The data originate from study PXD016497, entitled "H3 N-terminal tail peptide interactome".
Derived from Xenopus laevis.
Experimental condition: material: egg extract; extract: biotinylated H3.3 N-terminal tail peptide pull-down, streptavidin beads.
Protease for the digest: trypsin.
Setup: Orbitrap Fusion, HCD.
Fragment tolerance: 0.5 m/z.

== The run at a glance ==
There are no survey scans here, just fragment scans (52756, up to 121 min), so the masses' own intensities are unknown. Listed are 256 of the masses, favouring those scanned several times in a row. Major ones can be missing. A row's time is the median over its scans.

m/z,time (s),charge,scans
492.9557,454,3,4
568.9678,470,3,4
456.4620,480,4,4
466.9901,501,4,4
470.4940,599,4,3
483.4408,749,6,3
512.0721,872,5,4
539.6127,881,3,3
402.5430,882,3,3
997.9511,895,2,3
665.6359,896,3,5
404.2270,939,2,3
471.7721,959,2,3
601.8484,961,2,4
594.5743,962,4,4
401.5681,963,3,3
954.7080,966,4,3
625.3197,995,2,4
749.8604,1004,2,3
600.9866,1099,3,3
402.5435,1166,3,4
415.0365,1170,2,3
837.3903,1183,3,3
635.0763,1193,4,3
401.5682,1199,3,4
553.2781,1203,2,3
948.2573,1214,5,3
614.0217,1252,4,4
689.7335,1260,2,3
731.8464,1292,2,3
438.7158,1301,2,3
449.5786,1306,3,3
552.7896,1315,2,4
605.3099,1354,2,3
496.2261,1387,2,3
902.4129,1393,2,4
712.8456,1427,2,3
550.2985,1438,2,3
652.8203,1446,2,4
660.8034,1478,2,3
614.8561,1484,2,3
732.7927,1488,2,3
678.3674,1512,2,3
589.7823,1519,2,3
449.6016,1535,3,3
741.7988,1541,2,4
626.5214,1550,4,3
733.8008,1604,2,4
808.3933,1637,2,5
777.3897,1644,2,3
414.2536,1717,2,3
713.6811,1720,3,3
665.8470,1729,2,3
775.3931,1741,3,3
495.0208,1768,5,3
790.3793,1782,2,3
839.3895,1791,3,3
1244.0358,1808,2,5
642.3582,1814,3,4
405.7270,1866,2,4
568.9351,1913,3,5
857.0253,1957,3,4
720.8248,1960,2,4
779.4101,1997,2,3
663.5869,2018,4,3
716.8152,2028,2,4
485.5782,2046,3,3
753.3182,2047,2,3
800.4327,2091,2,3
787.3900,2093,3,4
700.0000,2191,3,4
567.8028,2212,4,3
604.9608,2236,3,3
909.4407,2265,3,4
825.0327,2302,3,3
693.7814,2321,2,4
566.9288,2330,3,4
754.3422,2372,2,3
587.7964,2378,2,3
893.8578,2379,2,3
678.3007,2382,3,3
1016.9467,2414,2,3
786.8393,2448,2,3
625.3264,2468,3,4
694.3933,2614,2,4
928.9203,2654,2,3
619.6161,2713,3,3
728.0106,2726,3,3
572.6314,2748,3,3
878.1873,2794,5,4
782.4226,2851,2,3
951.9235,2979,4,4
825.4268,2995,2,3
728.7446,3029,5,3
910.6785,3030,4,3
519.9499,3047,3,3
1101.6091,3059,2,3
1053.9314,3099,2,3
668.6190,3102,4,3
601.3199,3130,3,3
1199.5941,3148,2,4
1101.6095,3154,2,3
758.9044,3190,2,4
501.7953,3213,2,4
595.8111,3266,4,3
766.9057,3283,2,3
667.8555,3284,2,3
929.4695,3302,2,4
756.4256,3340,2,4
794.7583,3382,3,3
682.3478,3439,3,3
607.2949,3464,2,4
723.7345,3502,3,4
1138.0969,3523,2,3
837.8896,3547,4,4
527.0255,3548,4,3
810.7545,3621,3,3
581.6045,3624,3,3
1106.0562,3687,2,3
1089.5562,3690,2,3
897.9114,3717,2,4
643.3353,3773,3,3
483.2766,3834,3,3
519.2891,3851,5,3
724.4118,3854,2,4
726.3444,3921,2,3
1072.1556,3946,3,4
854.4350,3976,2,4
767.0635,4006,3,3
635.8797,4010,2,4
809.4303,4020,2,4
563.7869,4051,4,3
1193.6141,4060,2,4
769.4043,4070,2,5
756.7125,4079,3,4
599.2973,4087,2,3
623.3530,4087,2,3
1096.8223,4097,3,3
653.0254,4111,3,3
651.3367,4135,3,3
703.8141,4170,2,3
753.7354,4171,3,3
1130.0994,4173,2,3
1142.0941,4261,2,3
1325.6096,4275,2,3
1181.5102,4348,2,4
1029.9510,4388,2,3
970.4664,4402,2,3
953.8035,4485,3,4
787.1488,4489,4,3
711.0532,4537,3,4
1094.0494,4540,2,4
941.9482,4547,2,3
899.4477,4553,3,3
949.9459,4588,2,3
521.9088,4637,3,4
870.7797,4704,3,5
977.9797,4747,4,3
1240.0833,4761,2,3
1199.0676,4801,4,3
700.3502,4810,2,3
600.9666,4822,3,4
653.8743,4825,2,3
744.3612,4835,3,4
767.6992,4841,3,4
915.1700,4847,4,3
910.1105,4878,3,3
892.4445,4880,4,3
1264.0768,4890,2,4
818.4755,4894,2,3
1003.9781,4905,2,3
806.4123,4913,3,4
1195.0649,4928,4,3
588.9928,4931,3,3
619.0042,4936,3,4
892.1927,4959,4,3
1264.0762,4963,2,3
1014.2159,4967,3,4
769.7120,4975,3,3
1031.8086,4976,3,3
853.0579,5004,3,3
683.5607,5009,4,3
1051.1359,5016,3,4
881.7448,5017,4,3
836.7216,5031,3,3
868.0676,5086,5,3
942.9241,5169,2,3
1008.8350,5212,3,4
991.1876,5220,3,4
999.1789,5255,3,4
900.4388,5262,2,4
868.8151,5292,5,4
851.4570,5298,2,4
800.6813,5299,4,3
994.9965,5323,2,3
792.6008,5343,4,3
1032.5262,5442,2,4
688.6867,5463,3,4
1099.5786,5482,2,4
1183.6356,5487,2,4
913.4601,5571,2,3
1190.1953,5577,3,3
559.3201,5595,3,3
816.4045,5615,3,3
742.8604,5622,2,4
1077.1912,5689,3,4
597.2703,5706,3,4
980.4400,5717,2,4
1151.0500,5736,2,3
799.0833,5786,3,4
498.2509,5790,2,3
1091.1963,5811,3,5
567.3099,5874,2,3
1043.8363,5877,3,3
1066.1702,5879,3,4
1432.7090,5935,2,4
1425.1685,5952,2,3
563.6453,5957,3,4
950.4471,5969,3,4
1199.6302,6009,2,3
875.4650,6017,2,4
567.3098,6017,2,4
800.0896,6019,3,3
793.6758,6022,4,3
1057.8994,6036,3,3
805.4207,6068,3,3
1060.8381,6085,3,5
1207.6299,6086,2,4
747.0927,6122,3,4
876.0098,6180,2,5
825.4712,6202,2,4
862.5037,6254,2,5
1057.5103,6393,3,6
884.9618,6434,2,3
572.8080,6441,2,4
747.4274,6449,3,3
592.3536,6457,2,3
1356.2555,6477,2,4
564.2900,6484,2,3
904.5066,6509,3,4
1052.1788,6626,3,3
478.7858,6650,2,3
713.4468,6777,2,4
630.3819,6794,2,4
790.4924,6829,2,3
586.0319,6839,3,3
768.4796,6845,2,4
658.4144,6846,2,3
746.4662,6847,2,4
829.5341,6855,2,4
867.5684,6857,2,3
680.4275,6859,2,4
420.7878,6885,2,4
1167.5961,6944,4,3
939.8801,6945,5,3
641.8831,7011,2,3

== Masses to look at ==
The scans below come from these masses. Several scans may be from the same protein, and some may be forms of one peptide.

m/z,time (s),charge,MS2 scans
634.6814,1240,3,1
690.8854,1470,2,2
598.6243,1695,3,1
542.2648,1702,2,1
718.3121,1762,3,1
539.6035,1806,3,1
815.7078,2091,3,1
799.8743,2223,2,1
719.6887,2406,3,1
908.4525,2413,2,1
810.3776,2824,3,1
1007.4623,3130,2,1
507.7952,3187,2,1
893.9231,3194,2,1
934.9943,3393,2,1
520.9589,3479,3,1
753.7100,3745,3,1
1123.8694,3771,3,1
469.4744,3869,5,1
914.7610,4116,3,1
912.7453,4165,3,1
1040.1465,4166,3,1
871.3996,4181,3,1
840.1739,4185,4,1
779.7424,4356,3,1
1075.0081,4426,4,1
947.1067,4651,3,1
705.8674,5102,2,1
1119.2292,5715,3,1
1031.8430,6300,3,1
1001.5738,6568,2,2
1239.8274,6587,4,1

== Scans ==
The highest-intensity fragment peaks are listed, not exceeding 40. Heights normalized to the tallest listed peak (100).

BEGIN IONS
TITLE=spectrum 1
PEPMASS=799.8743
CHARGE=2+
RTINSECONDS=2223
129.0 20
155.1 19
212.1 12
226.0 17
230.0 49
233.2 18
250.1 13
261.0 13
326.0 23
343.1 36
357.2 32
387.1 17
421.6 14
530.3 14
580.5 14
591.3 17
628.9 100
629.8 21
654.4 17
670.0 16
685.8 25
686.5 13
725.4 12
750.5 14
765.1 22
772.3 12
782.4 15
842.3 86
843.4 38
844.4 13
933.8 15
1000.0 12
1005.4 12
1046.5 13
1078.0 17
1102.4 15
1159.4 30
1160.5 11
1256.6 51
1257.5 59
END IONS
Peak labels: 530.3 y4; 842.3 y7 +PNT; 421.6 y7 2+; 1005.4 y8 +Y; 1102.4 y9 +P; 1159.4 y10 +G; 580.5 y10 2+; 1256.6 y11 +P; 628.9 y11 2+; 230.0 b2 +ND; 343.1 b3 +L; 212.1 b2-H2O; 326.0 b3-NH3; 843.4 y7 isotope; 1160.5 y10 isotope
Candidates, best first:
1. NDLPGPYPNTPEER (99%)
Protein: NADH dehydrogenase [ubiquinone] 1 beta subcomplex subunit 8, mitochondrial (ndufb8.L, A0A1L8FJY0)

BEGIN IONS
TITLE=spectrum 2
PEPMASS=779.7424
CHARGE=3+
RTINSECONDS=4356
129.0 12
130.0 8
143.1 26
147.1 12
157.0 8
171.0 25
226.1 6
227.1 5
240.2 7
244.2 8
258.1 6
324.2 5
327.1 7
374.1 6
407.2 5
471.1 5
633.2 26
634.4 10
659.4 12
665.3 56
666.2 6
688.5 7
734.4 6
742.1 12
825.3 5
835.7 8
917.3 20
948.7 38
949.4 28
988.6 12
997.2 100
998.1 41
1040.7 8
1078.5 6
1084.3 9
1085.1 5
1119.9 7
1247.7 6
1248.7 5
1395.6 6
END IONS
Peak labels: 147.1 y1 +K; 407.2 y3 +FL; 633.2 y5 +PE; 734.4 y6 +T; 1247.7 y11; 835.7 y14 2+ +FQF; 948.7 y16 2+ +PE; 997.2 y17 2+ +P; 665.3 y17 3+; 1040.7 y18 2+ +S; 1084.3 y19 2+ +S; 1119.9 y20 2+ +A; 171.0 b2 +VA; 258.1 b3 +S; 129.0 y1-H2O; 240.2 b3-H2O; 327.1 b4-H2O; 143.1 a2; 659.4 y17-NH3 3+ or y17-H2O 3+; 634.4 y5 isotope; 1248.7 y11 isotope
Candidates, best first:
1. VASSPPEFQFGLTNKTPEFLK (99%)
Protein: Elongation factor 1-gamma-B (eef1g-b, Q91375)

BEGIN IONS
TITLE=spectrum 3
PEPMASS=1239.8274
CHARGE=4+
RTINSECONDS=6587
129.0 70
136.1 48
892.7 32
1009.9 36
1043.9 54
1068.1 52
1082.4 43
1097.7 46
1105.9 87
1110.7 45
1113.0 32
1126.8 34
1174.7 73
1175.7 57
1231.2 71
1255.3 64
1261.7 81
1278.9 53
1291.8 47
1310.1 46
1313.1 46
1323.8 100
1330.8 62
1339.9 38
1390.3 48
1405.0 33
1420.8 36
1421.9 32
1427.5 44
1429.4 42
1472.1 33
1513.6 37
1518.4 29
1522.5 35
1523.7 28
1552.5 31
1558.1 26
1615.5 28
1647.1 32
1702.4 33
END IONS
Peak labels: no ion series assigned
Candidates, best first: none found

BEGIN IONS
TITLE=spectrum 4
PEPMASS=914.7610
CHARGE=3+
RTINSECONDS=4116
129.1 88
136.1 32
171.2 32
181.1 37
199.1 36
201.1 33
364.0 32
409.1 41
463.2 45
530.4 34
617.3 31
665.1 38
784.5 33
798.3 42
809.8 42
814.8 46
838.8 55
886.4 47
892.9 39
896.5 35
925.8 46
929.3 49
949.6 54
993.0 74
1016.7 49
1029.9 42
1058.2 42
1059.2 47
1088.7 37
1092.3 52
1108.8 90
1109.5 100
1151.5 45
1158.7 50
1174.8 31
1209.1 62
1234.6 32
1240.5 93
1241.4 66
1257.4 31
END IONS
Peak labels: 364.0 y4; 463.2 y5 +V; 665.1 y7 +SD; 929.3 y9 +TY; 1240.5 y12 +PDV; 993.0 y18 2+; 1109.5 y20 2+ +TM; 1158.7 y21 2+ +V; 1209.1 y22 2+ +T; 1257.4 y23 2+ +P; 838.8 y23 3+; 201.1 a2; 136.1 Y immonium; 1241.4 y12 isotope
Candidates, best first:
1. IDPTVTMMQVEEKPDVTYSDVGGCK (90%)
Protein: 26S proteasome regulatory subunit 7 (psmc2, P46472)

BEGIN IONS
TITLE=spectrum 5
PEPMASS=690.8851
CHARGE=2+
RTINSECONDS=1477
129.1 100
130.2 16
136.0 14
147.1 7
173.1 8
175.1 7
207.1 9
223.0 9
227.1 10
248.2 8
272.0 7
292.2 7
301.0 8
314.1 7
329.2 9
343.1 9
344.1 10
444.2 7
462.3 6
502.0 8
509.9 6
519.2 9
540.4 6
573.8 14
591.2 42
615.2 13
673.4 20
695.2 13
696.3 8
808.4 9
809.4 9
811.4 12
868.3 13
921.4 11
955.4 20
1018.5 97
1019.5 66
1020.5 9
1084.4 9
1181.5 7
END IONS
Peak labels: 175.1 y1 +R; 695.2 y6; 808.4 y7 +I; 921.4 y8 +L; 1018.5 y9 +P; 509.9 y9 2+; 573.8 y10 2+ +K; 811.4 b8-NH3; 207.1 a2; 136.0 Y immonium; 1019.5 y9 isotope
Candidates, best first:
1. AYKPLIAAQYSR (90%)
Protein: Elongation factor 1-gamma-B (eef1g-b, Q91375)

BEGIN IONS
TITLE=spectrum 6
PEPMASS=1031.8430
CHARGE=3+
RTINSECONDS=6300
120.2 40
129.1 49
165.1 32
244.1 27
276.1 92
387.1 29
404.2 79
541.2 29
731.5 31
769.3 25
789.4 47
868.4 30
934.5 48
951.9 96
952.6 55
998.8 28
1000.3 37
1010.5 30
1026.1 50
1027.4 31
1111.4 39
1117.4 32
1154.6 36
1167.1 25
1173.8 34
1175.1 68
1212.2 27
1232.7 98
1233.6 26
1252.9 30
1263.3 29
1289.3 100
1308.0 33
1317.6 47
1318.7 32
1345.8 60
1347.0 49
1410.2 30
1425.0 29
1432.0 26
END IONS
Peak labels: 541.2 y4; 769.3 y6 +EV; 868.4 y7 +V; 1154.6 y10 +QSA; 1317.6 y11 +Y; 789.4 y13 2+ +FL; 951.9 y16 2+ +PLD; 1117.4 y19 2+ +ESD; 1175.1 y20 2+ +D; 1232.7 y21 2+ +D; 1289.3 y22 2+ +L; 1345.8 y23 2+ +L; 276.1 b2 +FQ; 404.2 b3 +Q; 129.1 y1-H2O; 387.1 b3-NH3; 1026.1 prec-H2O 3+; 1318.7 y11 isotope
Candidates, best first:
1. FQQLLDDESDPLDFLYQSAVEVTHRK (99%)
Protein: Intracellular hyaluronan-binding protein 4.S (habp4.S, Q6NRY1)

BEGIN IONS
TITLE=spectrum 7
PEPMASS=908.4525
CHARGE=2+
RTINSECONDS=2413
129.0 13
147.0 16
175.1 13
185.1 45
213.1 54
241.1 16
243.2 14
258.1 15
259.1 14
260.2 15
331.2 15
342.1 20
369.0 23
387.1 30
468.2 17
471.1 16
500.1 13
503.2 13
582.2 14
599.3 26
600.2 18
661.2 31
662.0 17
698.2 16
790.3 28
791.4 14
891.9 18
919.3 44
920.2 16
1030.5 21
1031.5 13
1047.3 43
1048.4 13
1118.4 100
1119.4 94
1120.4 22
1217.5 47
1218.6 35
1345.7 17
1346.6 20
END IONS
Peak labels: 147.0 y1 +K; 260.2 y2 +L; 331.2 y3 +A; 503.2 y5 +GD; 661.2 y7 +GT; 790.3 y8 +E; 919.3 y9 +E; 1047.3 y10 +Q; 1118.4 y11 +A; 1217.5 y12 +V; 1345.7 y13 +Q; 213.1 b2 +VL; 342.1 b3 +E; 471.1 b4 +E; 599.3 b5 +Q; 698.2 b6 +V; 129.0 y1-H2O; 582.2 b5-NH3; 185.1 a2; 662.0 y7 isotope; 791.4 y8 isotope; 920.2 y9 isotope; 1048.4 y10 isotope; 1218.6 y12 isotope
Candidates, best first:
1. VLEEQVAQEEGTGDALK (99%)
Protein: Centrosomal protein 85kDa S homeolog (cep85.S, A0A8J0Q356)

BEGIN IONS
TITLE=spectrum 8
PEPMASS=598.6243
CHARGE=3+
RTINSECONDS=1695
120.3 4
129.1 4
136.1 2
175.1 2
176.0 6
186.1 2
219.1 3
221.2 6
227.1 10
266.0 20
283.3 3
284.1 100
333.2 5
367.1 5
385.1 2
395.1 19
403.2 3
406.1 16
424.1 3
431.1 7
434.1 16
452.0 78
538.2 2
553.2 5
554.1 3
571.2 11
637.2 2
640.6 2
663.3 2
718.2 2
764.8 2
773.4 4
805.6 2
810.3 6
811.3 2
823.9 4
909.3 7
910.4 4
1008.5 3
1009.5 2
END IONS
Peak labels: 175.1 y1 +R; 333.2 y3 +GT; 663.3 y6 +NTD; 406.1 y7 2+ +F; 909.3 y8 +V; 1008.5 y9 +V; 773.4 y14 2+; 823.9 y15 2+ +T; 431.1 y4-NH3; 266.0 y5-H2O 2+; 434.1 b8-H2O 2+; 221.2 a2; 910.4 y8 isotope; 1009.5 y9 isotope
Candidates, best first:
1. FTTNANHVVFNTDGTR (99%)
Protein: WD repeat and HMG-box DNA-binding protein 1 (wdhd1, O13046)

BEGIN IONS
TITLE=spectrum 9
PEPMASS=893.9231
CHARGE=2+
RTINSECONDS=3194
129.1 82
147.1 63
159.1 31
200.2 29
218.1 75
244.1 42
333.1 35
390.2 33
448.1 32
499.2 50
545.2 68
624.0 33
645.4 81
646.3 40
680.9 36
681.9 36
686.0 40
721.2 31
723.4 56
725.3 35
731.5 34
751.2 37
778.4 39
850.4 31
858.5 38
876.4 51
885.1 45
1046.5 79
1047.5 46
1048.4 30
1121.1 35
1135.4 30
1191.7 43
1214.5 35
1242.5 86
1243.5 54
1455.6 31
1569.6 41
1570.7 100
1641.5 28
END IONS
Peak labels: 147.1 y1 +K; 218.1 y2 +A; 333.1 y3 +D; 545.2 y5 +PD; 1135.4 y10; 850.4 y15 2+; 244.1 b2 +SR; 751.2 b7; 1242.5 b11; 1569.6 b14 +PDD; 129.1 y1-H2O; 200.2 y2-H2O; 723.4 a7; 448.1 y4 or b4; 885.1 prec-H2O 2+; 1243.5 b11 isotope
Candidates, best first:
1. SRGFGFVTFENPDDAK (99%)
Protein: Cold-inducible RNA-binding protein B (cirbp-b, Q9DED4)

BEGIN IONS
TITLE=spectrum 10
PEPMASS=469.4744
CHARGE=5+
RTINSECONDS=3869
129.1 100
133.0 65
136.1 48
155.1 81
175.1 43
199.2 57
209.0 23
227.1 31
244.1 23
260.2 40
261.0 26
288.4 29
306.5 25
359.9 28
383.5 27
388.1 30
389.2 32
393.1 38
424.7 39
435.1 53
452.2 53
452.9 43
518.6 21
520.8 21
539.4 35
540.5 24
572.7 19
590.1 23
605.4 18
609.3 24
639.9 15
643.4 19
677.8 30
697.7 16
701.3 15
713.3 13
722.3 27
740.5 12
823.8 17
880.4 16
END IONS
Peak labels: no ion series assigned
Candidates, best first: no peptide assigned

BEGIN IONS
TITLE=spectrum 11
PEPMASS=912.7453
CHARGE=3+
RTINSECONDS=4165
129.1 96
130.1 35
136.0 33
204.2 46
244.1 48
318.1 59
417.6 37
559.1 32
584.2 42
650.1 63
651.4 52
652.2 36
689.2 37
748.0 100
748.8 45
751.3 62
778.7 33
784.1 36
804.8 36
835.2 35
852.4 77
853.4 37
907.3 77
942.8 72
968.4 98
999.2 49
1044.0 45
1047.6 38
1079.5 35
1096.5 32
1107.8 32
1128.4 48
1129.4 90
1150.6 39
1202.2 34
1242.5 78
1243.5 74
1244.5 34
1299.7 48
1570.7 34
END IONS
Compared with scan 9, this peptide measures about 949.38 Da heavier. Recurring here: scan 9's b2, b7 and b11. Moved by the same mass: scan 9's y1 to 1096.5 (y10 here).
Peak labels: 204.2 y2 +GK; 318.1 y3 +N; 651.4 y6 +MAM; 853.4 y8 +AM; 968.4 y9 +D; 1096.5 y10 +K; 748.0 y14 2+; 804.8 y15 2+ +N; 244.1 b2 +SR; 751.3 b7; 852.4 b8 +T; 1128.4 b10 +FE; 1242.5 b11 +N; 129.1 y1-H2O; 942.8 y17 2+ or b17 2+; 1243.5 b11 isotope
Candidates, best first:
1. SRGFGFVTFENPDDAKDAMMAMNGK (99%)
Protein: Cold-inducible RNA-binding protein B (cirbp-b, Q9DED4)

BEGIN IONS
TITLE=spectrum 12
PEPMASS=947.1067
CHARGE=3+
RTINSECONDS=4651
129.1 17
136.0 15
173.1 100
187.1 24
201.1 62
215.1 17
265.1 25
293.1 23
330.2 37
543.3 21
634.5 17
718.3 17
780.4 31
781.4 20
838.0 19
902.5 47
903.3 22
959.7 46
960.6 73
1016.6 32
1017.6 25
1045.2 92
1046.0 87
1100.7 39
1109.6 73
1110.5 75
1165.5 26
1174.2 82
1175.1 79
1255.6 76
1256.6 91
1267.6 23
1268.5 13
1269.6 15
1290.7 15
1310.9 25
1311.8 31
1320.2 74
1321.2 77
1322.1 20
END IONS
Peak labels: 780.4 y13 2+; 838.0 y14 2+ +D; 902.5 y15 2+ +E; 959.7 y16 2+ +D; 1016.6 y17 2+ +I; 1045.2 y18 2+ +G; 1109.6 y19 2+ +E; 1174.2 y20 2+ +E; 1255.6 y21 2+ +Y; 1320.2 y22 2+ +E; 201.1 b2 +TV; 330.2 b3 +E; 1165.5 b10; 1269.6 b22 2+; 634.5 y16-H2O 3+; 173.1 a2; 136.0 Y immonium
Candidates, best first:
1. TVEYEEGIDEDETLREMVQQAAQR (99%)
Protein: Cleavage and polyadenylation specificity factor subunit 3 (cpsf3.L, Q5XGZ1)

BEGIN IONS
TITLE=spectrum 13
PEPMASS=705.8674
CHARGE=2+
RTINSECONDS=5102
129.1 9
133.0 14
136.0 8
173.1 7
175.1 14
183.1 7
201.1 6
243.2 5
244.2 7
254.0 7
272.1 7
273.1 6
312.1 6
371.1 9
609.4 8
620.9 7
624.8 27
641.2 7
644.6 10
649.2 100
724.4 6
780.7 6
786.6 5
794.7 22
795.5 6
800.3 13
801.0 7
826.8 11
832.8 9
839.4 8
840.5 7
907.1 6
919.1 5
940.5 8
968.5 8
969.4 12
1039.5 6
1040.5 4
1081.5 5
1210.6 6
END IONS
Peak labels: 175.1 y1 +R; 724.4 y6; 839.4 y7 +D; 968.5 y8 +E; 1081.5 y9 +I; 1210.6 y10 +E; 649.2 y11 2+ +S; 201.1 b2 +IS; 183.1 b2-H2O; 312.1 b3-H2O; 173.1 a2
Candidates, best first:
1. ISEIEDFAFLAR (99%)
Protein: Erlin-2-B (erlin2-b, Q6DKC0)

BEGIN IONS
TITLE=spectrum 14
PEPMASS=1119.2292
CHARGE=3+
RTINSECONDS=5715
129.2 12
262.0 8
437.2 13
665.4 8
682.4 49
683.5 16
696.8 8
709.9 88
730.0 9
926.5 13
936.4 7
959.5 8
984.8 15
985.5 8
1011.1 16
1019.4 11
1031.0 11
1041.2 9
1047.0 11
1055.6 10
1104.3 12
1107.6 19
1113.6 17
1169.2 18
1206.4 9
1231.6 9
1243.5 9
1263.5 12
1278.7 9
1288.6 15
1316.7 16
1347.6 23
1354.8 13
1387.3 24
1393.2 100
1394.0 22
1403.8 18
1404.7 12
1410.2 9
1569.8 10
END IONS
Peak labels: 682.4 y6; 984.8 y9 +SSK; 1055.6 y10 +A; 1243.5 y12 +ST; 730.0 y14 2+ +TN; 926.5 y18 2+; 1169.2 y22 2+; 1347.6 y25 2+ +DKL; 1403.8 y26 2+ +I; 936.4 y26 3+; 437.2 b4; 1019.4 b9; 696.8 b12 2+ +EED; 665.4 y6-NH3; 1031.0 y20-H2O 2+; 1113.6 prec-H2O 3+; 683.5 y6 isotope
Candidates, best first:
1. AFSMIIDKLEEDISSSMTNSTASSKPPVTLR (90%)
Protein: K Homology domain-containing protein (pcbp3.L, A0A974DR24)

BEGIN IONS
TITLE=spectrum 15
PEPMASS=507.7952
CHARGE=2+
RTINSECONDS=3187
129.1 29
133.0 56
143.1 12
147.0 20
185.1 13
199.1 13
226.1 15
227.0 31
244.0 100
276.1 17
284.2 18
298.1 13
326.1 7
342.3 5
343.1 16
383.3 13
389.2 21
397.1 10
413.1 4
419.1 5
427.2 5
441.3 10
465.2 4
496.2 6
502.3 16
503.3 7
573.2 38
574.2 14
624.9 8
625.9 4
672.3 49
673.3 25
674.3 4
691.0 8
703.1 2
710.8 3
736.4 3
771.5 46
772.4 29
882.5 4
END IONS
Peak labels: 147.0 y1 +K; 276.1 y2 +E; 389.2 y3 +L; 502.3 y4 +L; 573.2 y5 +A; 672.3 y6 +V; 771.5 y7 +V; 244.0 b2 +DQ; 343.1 b3 +V; 129.1 y1-H2O; 882.5 y8-NH3; 441.3 y8-H2O 2+; 226.1 b2-H2O; 227.0 b2-NH3; 326.1 b3-NH3; 496.2 b5-NH3; 503.3 y4 isotope; 574.2 y5 isotope; 673.3 y6 isotope; 772.4 y7 isotope
Candidates, best first:
1. DQVVALLEK (99%)
Protein: Cytoskeleton-associated protein 5-A (ckap5-a, Q9PT63)

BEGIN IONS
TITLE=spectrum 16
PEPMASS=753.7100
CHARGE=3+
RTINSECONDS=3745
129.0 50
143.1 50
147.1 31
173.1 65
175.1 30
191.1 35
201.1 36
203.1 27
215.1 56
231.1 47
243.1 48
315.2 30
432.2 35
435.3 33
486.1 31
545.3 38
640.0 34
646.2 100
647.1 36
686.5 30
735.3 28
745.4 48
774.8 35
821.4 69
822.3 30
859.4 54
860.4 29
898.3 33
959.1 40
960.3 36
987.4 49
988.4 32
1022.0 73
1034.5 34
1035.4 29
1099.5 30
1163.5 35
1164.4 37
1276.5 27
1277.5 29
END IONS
Peak labels: 175.1 y1 +R; 432.2 y3 +QE; 545.3 y4 +L; 646.2 y5 +T; 745.4 y6 +V; 859.4 y7 +N; 987.4 y8 +Q; 243.1 b2 +EL; 898.3 b8; 1099.5 y9-NH3; 215.1 a2; 647.1 y5 isotope; 860.4 y7 isotope; 988.4 y8 isotope
Candidates, best first:
1. ELAVQNQDLMEQNVTLQER selected as M+1 (99%)
Protein: Centrosomal protein 85kDa S homeolog (cep85.S, A0A8J0Q356)

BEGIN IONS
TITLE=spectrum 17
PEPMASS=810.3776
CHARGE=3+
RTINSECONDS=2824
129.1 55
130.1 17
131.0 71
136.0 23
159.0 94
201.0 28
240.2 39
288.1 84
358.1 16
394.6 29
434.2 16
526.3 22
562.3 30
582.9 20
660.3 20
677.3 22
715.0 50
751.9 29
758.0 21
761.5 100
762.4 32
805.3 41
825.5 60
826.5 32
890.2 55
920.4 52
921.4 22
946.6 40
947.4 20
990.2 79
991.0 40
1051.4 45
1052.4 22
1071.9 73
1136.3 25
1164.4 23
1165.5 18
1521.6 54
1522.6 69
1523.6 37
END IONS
Peak labels: 434.2 y3 +QMR; 562.3 y4 +K; 677.3 y5 +D; 805.3 y6 +Q; 920.4 y7 +D; 1051.4 y8 +M; 526.3 y8 2+; 1164.4 y9 +I; 582.9 y9 2+; 1521.6 y12 +PME; 761.5 y12 2+; 825.5 y13 2+ +K; 890.2 y14 2+ +E; 946.6 y15 2+ +I; 990.2 y16 2+ +S; 1071.9 y17 2+ +Y; 715.0 y17 3+; 758.0 y18 3+ +E; 159.0 b2 +SA; 288.1 b3 +E; 131.0 a2; 660.3 y5-NH3 or y16 3+; 1136.3 b10 or y18 2+; 136.0 Y immonium; 921.4 y7 isotope; 1052.4 y8 isotope; 1165.5 y9 isotope
Candidates, best first:
1. SAEYSIEKPMEIMDQDKQMR (99%)
Protein: Intracellular hyaluronan-binding protein 4.S (habp4.S, Q6NRY1)

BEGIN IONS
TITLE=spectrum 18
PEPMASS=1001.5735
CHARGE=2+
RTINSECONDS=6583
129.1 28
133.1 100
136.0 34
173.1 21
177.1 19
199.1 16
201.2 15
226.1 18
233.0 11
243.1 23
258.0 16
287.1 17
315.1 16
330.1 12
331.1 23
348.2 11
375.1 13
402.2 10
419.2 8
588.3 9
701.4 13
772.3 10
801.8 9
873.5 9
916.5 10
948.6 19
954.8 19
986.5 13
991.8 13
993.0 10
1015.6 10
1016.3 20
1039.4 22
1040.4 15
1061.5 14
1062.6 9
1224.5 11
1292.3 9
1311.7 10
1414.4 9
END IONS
Peak labels: no ion series assigned
Candidates, best first: no reliable match

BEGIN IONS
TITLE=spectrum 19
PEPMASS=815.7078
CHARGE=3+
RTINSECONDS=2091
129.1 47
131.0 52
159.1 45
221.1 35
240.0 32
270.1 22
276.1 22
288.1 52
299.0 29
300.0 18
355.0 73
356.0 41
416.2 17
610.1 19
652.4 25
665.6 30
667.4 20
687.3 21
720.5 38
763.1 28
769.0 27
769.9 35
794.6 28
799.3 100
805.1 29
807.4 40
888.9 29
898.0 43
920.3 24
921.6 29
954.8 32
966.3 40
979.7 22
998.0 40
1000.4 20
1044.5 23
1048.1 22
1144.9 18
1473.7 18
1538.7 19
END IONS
Compared with scan 17, the neutral mass is about 15.99 Da heavier. Shared peaks include that scan's b2, b3, y6 and y7. Shifted by that mass, divided by the ion's charge: that scan's y14 2+ to 898.0, y15 2+ to 954.8, y16 2+ to 998.0.
Peak labels: 805.1 y6; 920.3 y7 +D; 898.0 y14 2+; 954.8 y15 2+ +I; 998.0 y16 2+ +S; 159.1 b2 +SA; 288.1 b3 +E; 416.2 y3-H2O; 888.9 y14-H2O 2+; 270.1 b3-H2O; 131.0 a2; 720.5 y17 3+ or y11 2+; 763.1 y18 3+ or b13 2+
Candidates, best first:
1. SAEYSIEKPMEIM(+15.99)DQDKQMR (65%)
2. SAEYSIEKPM(+15.99)EIMDQDKQMR (20%)
Localization is not certain.
Protein: Intracellular hyaluronan-binding protein 4.S (habp4.S, Q6NRY1)

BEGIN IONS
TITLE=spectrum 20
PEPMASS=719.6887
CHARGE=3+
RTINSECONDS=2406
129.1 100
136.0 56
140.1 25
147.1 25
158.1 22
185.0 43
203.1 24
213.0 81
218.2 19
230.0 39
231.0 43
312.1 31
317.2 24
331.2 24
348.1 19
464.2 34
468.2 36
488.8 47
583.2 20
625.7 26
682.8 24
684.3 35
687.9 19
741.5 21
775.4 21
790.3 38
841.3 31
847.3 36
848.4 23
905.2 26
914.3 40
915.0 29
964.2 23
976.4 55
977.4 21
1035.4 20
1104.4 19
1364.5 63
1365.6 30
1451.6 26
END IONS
Peak labels: 147.1 y1 +K; 218.2 y2 +A; 331.2 y3 +L; 468.2 y4 +H; 583.2 y5 +D; 684.3 y6 +T; 847.3 y7 +Y; 976.4 y8 +E; 488.8 y8 2+; 1104.4 y9 +Q; 1364.5 y11 +PY; 682.8 y11 2+; 1451.6 y12 +S; 790.3 y13 2+ +K; 841.3 y14 2+ +T; 964.2 y16 2+ +VF; 231.0 b2 +ET; 213.0 b2-H2O; 312.1 b3-H2O; 1035.4 b9-H2O; 203.1 a2; 625.7 y10-NH3 2+ or y10-H2O 2+; 914.3 y15 2+ or b15 2+; 136.0 Y immonium; 848.4 y7 isotope; 977.4 y8 isotope; 1365.6 y11 isotope
Candidates, best first:
1. ETVFTKSPYQEYTDHLAK (99%)
Protein: Small ribosomal subunit protein uS5 (rps2.S, A0A1L8EQX4)

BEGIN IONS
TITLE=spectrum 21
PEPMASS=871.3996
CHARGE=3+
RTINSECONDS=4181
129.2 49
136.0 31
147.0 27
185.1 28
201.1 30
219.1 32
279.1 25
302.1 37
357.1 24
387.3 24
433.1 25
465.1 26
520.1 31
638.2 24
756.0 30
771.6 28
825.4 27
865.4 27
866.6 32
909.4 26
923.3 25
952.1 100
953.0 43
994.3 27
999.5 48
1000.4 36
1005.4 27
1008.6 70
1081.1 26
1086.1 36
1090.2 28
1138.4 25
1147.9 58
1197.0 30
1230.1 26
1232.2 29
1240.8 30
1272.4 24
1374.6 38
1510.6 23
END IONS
Peak labels: 866.6 y7; 994.3 y8 +Q; 1272.4 y10 +DY; 1510.6 y12 +HT; 756.0 y12 2+; 952.1 y16 2+; 1008.6 y17 2+ +I; 1090.2 y18 2+ +Y; 1147.9 y19 2+ +D; 1197.0 y20 2+ +V; 1240.8 y21 2+ +S; 219.1 b2 +MS; 433.1 b4 +VD; 1081.1 y18-H2O 2+; 201.1 b2-H2O; 865.4 prec-H2O 3+; 136.0 Y immonium
Candidates, best first:
1. MSVDYISFSAHTDYQQTSEFVR selected as M+1 (90%)
Protein: Cleavage and polyadenylation specificity factor subunit 3 (cpsf3.L, Q5XGZ1)

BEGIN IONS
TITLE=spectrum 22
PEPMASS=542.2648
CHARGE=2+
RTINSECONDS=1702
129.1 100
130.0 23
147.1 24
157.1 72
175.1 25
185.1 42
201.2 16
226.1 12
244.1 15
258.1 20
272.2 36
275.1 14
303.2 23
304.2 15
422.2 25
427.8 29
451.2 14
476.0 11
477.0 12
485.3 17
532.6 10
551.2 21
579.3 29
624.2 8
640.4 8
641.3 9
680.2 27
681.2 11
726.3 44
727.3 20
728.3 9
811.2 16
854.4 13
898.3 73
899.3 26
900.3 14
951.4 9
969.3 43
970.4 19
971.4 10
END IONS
Peak labels: 147.1 y1 +K; 275.1 y2 +Q; 422.2 y3 +F; 551.2 y4 +E; 680.2 y5 +E; 811.2 y6 +M; 898.3 y7 +S; 969.3 y8 +A; 485.3 y8 2+; 185.1 b2 +LA; 272.2 b3 +S; 129.1 y1-H2O; 258.1 y2-NH3; 951.4 y8-H2O; 157.1 a2; 244.1 a3; 532.6 prec-H2O 2+; 681.2 y5 isotope; 899.3 y7 isotope; 970.4 y8 isotope
Candidates, best first:
1. LASMEEFQK selected as M+1 (99%)
Protein: Cytoskeleton-associated protein 5-A (ckap5-a, Q9PT63)

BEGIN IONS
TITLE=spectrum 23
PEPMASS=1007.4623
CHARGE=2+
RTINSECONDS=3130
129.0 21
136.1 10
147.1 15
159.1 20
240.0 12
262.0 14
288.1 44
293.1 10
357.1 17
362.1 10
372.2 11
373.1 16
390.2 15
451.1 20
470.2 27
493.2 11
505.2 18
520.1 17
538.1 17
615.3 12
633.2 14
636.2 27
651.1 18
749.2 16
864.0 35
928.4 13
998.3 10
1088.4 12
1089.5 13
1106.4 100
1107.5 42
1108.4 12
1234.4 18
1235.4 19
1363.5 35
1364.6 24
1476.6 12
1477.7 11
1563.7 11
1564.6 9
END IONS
Relative to scan 17, this peptide measures about 415.20 Da lighter. Shared peaks include that scan's b2 and b3. Moved by the same mass: that scan's y4 to 147.1 (y1 here), y5 to 262.0 (y2 here), y6 to 390.2 (y3 here), y7 to 505.2 (y4 here), y8 to 636.2 (y5 here).
Peak labels: 147.1 y1 +K; 262.0 y2 +D; 390.2 y3 +Q; 505.2 y4 +D; 636.2 y5 +M; 749.2 y6 +I; 1106.4 y9 +PME; 1234.4 y10 +K; 1363.5 y11 +E; 1476.6 y12 +I; 1563.7 y13 +S; 864.0 y14 2+ +Y; 928.4 y15 2+ +E; 159.1 b2 +SA; 288.1 b3 +E; 451.1 b4 +Y; 538.1 b5 +S; 651.1 b6 +I; 129.0 y1-H2O; 372.2 y3-H2O; 373.1 y3-NH3; 1088.4 y9-H2O; 1089.5 y9-NH3; 520.1 b5-H2O; 633.2 b6-H2O; 998.3 prec-H2O 2+; 136.1 Y immonium; 1107.5 y9 isotope; 1364.6 y11 isotope; 1477.7 y12 isotope; 1564.6 y13 isotope
Candidates, best first:
1. SAEYSIEKPMEIMDQDK (99%)
Protein: Intracellular hyaluronan-binding protein 4.S (habp4.S, Q6NRY1)

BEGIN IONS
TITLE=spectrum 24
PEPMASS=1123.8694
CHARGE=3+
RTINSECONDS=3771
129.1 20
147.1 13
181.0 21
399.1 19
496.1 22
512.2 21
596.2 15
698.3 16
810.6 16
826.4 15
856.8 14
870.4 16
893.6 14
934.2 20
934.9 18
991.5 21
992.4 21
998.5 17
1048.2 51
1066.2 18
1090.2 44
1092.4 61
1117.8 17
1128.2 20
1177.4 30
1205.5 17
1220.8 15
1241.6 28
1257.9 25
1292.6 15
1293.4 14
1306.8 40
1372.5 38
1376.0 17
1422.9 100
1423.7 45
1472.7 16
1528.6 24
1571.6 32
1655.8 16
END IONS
Against scan 4, this peptide measures about 627.33 Da heavier. Moved by the same mass, divided by the ion's charge: scan 4's y4 to 991.5 (y9 here), y5 to 1090.2 (y10 here), y7 to 1292.6 (y12 here), y18 2+ to 1306.8 (y23 2+ here), y20 2+ to 1422.9 (y25 2+ here).
Peak labels: 147.1 y1 +K; 991.5 y9; 496.1 y9 2+; 1090.2 y10 +V; 1205.5 y11 +D; 1292.6 y12 +S; 1655.8 y15 +VTY; 934.9 y17 2+ +PD; 998.5 y18 2+ +K; 1177.4 y21 2+ +VEE; 1306.8 y23 2+ +MQ; 1372.5 y24 2+ +M; 1422.9 y25 2+ +T; 1472.7 y26 2+ +V; 1571.6 y28 2+ +PT; 1048.2 y28 3+; 129.1 y1-H2O; 399.1 a4; 1117.8 prec-H2O 3+
Candidates, best first:
1. IDPTVTMMQVEEKPDVTYSDVGGCKEQIEK (90%)
Protein: 26S proteasome regulatory subunit 7 (psmc2, P46472)

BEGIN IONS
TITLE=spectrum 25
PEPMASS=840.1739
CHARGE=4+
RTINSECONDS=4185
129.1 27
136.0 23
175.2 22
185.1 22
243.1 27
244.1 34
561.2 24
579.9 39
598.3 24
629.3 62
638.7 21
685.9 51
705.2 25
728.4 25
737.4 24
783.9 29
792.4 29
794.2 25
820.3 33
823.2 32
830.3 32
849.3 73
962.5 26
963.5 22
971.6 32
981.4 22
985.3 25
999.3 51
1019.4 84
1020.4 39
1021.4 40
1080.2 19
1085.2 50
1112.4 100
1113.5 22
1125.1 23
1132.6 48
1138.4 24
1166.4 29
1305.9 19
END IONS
Peak labels: 175.2 y1 +R; 792.4 y6; 849.3 y7 +G; 962.5 y8 +L; 1019.4 y9 +G; 1132.6 y10 +L; 579.9 b12 2+; 629.3 b13 2+ +V; 685.9 b14 2+ +L; 971.6 b20 2+; 1021.4 b21 2+ +V; 783.9 b16-H2O 2+; 1020.4 y9 isotope
Candidates, best first:
1. VTHPSHGTVGGQVLTLGQGDVGQLGLGEDIMER (90%)
Protein: Regulator of chromosome condensation (rcc1, P25183)

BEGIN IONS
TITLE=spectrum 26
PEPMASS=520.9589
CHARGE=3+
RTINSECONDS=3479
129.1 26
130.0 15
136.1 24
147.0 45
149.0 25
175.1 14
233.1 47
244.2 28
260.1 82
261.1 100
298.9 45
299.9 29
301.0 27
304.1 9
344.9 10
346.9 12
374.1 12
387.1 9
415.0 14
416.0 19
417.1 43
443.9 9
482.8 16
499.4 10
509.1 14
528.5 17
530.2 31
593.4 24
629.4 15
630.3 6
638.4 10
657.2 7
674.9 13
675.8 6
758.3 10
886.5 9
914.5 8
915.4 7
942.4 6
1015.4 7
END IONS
Peak labels: 175.1 y1 +R; 304.1 y2 +E; 417.1 y3 +L; 530.2 y4 +L; 758.3 y6 +EV; 886.5 y7 +K; 443.9 y7 2+; 1015.4 y8 +E; 638.4 y10 2+ +FL; 499.4 y8-H2O 2+; 415.0 b4-H2O; 657.2 b6-H2O; 629.4 y5 or b11 2+
Candidates, best first:
1. EGVFLEKEVLLER (99%)
Protein: Centrosomal protein 85kDa S homeolog (cep85.S, A0A8J0Q356)

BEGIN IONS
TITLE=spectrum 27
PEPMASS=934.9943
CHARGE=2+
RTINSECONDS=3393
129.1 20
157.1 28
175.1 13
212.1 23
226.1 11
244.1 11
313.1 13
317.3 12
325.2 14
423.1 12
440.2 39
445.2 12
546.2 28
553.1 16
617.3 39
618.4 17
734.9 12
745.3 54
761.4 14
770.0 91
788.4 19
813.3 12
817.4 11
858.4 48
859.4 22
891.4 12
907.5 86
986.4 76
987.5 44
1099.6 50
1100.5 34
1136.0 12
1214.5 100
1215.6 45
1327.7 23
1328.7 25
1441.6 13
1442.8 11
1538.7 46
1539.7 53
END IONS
Peak labels: 175.1 y1 +R; 445.2 y4 +QAA; 546.2 y5 +T; 617.3 y6 +A; 745.3 y7 +Q; 858.4 y8 +L; 986.4 y9 +Q; 1099.6 y10 +I; 1214.5 y11 +D; 1327.7 y12 +L; 1441.6 y13 +N; 1538.7 y14 +P; 770.0 y14 2+; 813.3 y15 2+ +S; 157.1 b2 +GV; 244.1 b3 +S; 226.1 b3-H2O; 313.1 b4-H2O; 129.1 a2; 618.4 y6 isotope; 859.4 y8 isotope; 987.5 y9 isotope; 1100.5 y10 isotope; 1215.6 y11 isotope; 1442.8 y13 isotope; 1539.7 y14 isotope
Candidates, best first:
1. GVSSPNLDIQLQATQAAR (99%)
Protein: Importin subunit alpha (kpna2.L, Q7ZYI0)

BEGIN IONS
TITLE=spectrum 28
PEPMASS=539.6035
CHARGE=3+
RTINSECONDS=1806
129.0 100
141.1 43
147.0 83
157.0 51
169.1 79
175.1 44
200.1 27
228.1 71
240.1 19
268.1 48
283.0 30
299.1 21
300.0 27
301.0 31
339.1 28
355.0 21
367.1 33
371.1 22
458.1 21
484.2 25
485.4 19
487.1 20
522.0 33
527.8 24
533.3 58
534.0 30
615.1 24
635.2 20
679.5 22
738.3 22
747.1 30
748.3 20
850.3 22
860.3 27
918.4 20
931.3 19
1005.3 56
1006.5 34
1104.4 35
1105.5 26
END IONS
Peak labels: 147.0 y1 +K; 371.1 y3 +HS; 484.2 y4 +L; 918.4 y8; 1005.3 y9 +S; 1104.4 y10 +V; 458.1 y13 3+ +PAV; 175.1 b2 +SS; 129.0 y1-H2O; 157.0 b2-H2O; 228.1 b3-H2O; 1006.5 y9 isotope; 1105.5 y10 isotope
Candidates, best first:
1. SSAPAVVSSTDMLHSK (99%)
Protein: Cytoskeleton-associated protein 5-A (ckap5-a, Q9PT63)

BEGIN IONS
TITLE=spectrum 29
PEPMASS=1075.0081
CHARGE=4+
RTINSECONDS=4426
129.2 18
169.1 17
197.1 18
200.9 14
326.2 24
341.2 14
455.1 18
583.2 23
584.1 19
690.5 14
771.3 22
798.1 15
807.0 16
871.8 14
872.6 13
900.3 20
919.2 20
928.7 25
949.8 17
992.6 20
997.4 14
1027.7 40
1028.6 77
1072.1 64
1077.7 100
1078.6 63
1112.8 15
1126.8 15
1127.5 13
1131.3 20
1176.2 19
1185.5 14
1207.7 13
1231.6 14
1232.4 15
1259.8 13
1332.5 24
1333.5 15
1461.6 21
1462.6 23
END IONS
Peak labels: 341.2 y3 +HGK; 771.3 y7; 900.3 y8 +E; 1332.5 y12; 1461.6 y13 +E; 1072.1 y19 2+; 997.4 y27 3+; 690.5 b14 2+; 871.8 b17 2+ +FSE; 928.7 b18 2+ +I; 1028.6 b20 2+ +EA; 1077.7 b21 2+ +V; 1126.8 b22 2+ +P; 1176.2 b23 2+ +V; 129.2 y1-H2O; 1231.6 y11 or b24-H2O 2+; 1333.5 y12 isotope; 1462.6 y13 isotope
Candidates, best first:
1. GGS(-18.01)GPRNWGSIKEAFSEIEAVPVEEQVETTETEATEEHGK (10%)
2. GGSGPRNWGS(-18.01)IKEAFSEIEAVPVEEQVETTETEATEEHGK (10%)
3. GGSGPRNWGSIKE(-18.01)AFSEIEAVPVEEQVETTETEATEEHGK (5%)
Localization is not certain.
Protein: Intracellular hyaluronan-binding protein 4.S (habp4.S, Q6NRY1), if the peptide is right

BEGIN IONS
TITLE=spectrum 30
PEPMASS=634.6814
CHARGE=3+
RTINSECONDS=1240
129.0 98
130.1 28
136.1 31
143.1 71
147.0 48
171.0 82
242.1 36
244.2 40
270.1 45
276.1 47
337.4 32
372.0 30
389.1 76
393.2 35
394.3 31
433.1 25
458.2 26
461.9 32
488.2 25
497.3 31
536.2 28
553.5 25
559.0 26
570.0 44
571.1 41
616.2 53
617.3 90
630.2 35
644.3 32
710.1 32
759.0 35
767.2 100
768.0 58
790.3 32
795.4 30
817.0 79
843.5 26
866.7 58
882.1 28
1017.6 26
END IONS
Peak labels: 147.0 y1 +K; 433.1 y4 +TGQ; 790.3 y7 +TQQ; 1017.6 y9 +KV; 559.0 y10 2+ +V; 616.2 y11 2+ +D; 767.2 y15 2+; 817.0 y16 2+ +V; 866.7 y17 2+ +V; 171.0 b2 +AV; 270.1 b3 +V; 129.0 y1-H2O; 143.1 a2; 242.1 a3
Candidates, best first:
1. AVVVGGSTDVKVTQQTGQK (99%)
Protein: Intracellular hyaluronan-binding protein 4.S (habp4.S, Q6NRY1)

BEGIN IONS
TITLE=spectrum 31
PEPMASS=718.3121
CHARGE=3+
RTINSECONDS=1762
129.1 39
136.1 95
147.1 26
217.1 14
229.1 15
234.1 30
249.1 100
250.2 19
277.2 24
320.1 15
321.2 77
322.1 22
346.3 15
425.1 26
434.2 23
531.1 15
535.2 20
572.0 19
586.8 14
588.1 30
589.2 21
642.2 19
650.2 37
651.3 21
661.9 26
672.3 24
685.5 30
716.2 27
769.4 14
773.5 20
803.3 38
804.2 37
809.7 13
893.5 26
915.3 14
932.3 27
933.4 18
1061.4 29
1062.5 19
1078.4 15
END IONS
Peak labels: 322.1 y2 +FR; 425.1 y3 +C; 588.1 y4 +Y; 716.2 y5 +Q; 803.3 y6 +S; 932.3 y7 +E; 1061.4 y8 +E; 531.1 y8 2+; 915.3 y7-NH3; 586.8 y9-H2O 2+; 136.1 Y immonium; 933.4 y7 isotope; 1062.5 y8 isotope
Candidates, best first:
1. YKNNISENEEESQYCFR (90%)
Protein: Intracellular hyaluronan-binding protein 4.S (habp4.S, Q6NRY1)

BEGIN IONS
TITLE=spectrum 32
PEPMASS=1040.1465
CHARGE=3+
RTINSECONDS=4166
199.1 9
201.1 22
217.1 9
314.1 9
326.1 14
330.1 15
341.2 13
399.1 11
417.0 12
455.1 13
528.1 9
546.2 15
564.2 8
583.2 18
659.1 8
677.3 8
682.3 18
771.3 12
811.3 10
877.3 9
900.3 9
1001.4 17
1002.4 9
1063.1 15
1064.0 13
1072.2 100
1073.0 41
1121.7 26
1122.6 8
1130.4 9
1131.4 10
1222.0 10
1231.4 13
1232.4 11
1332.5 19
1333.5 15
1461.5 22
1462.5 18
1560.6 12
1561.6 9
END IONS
Peak labels: 341.2 y3 +HGK; 771.3 y7; 900.3 y8 +E; 1001.4 y9 +T; 1130.4 y10 +E; 1231.4 y11 +T; 1332.5 y12 +T; 1461.5 y13 +E; 1560.6 y14 +V; 1072.2 y19 2+; 1121.7 y20 2+ +V; 1222.0 y22 2+ +EA; 201.1 b2 +EA; 564.2 b5 +FSE; 677.3 b6 +I; 877.3 b8 +EA; 682.3 y6-H2O; 1063.1 y19-H2O 2+; 330.1 b3-H2O; 417.0 b4-H2O; 546.2 b5-H2O; 659.1 b6-H2O; 1002.4 y9 isotope; 1232.4 y11 isotope; 1333.5 y12 isotope; 1462.5 y13 isotope; 1561.6 y14 isotope
Candidates, best first:
1. EAFSEIEAVPVEEQVETTETEATEEHGK (99%)
Protein: Intracellular hyaluronan-binding protein 4.S (habp4.S, Q6NRY1)

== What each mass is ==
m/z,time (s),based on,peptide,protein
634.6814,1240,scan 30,AVVVGGSTDVKVTQQTGQK,habp4.S
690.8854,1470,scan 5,AYKPLIAAQYSR,eef1g-b
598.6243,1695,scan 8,FTTNANHVVFNTDGTR,wdhd1
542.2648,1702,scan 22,LASMEEFQK selected as M+1,ckap5-a
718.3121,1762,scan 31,YKNNISENEEESQYCFR,habp4.S
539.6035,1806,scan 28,SSAPAVVSSTDMLHSK,ckap5-a
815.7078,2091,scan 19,SAEYSIEKPMEIM(+15.99)DQDKQMR (site uncertain),habp4.S
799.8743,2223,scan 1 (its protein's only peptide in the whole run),NDLPGPYPNTPEER,ndufb8.L (rests on one peptide)
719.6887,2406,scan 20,ETVFTKSPYQEYTDHLAK,rps2.S
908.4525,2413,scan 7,VLEEQVAQEEGTGDALK,cep85.S
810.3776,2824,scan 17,SAEYSIEKPMEIMDQDKQMR,habp4.S
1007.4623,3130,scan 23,SAEYSIEKPMEIMDQDK,habp4.S
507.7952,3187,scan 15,DQVVALLEK,ckap5-a
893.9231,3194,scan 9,SRGFGFVTFENPDDAK,cirbp-b
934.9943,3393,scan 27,GVSSPNLDIQLQATQAAR,kpna2.L
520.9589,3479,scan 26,EGVFLEKEVLLER,cep85.S
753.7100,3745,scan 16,ELAVQNQDLMEQNVTLQER selected as M+1,cep85.S
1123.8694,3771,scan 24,IDPTVTMMQVEEKPDVTYSDVGGCKEQIEK,psmc2
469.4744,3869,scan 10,not assigned,-
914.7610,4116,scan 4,IDPTVTMMQVEEKPDVTYSDVGGCK,psmc2
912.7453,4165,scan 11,SRGFGFVTFENPDDAKDAMMAMNGK,cirbp-b
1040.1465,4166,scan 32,EAFSEIEAVPVEEQVETTETEATEEHGK,habp4.S
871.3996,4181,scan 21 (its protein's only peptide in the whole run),MSVDYISFSAHTDYQQTSEFVR selected as M+1,cpsf3.L (rests on one peptide)
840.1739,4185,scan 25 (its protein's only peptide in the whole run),VTHPSHGTVGGQVLTLGQGDVGQLGLGEDIMER,rcc1 (rests on one peptide)
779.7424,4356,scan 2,VASSPPEFQFGLTNKTPEFLK,eef1g-b
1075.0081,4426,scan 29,GGS(-18.01)GPRNWGSIKEAFSEIEAVPVEEQVETTETEATEEHGK (only a guess),"habp4.S, if the peptide is right"
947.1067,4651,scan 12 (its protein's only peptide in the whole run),TVEYEEGIDEDETLREMVQQAAQR,cpsf3.L (rests on one peptide)
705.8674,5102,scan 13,ISEIEDFAFLAR,erlin2-b
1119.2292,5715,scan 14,AFSMIIDKLEEDISSSMTNSTASSKPPVTLR,pcbp3.L
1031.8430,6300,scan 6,FQQLLDDESDPLDFLYQSAVEVTHRK,habp4.S
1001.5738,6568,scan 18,not assigned,-
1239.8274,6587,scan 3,not assigned,-

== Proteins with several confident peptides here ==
- Scans 2 and 5: 2 peptides of Elongation factor 1-gamma-B (eef1g-b, Q91375). These scans cover residues 15-26 and 31-51 of its 437 residues.
- Scans 4 and 24: 2 peptides of 26S proteasome regulatory subunit 7 (psmc2, P46472). These scans cover residues 157-186 of its 433 residues.
- Scans 6, 17, 19, 23, 30, 31 and 32: 6 peptides of Intracellular hyaluronan-binding protein 4.S (habp4.S, Q6NRY1). These scans cover residues 30-55, 81-99, 140-159, 220-247 and 300-316 of its 379 residues. Scan 29 may belong here too.
- Scans 7, 16 and 26: 3 peptides of Centrosomal protein 85kDa S homeolog (cep85.S, A0A8J0Q356). These scans cover residues 271-283, 548-564 and 583-601 of its 711 residues.
- Scans 9 and 11: 2 peptides of Cold-inducible RNA-binding protein B (cirbp-b, Q9DED4). These scans cover residues 45-69 of its 166 residues.
- Scans 12 and 21: 2 peptides of Cleavage and polyadenylation specificity factor subunit 3 (cpsf3.L, Q5XGZ1). These scans cover residues 393-414 and 659-682 of its 692 residues.
- Scans 15, 22 and 28: 3 peptides of Cytoskeleton-associated protein 5-A (ckap5-a, Q9PT63). These scans cover residues 614-622, 1063-1071 and 1999-2014 of its 2065 residues.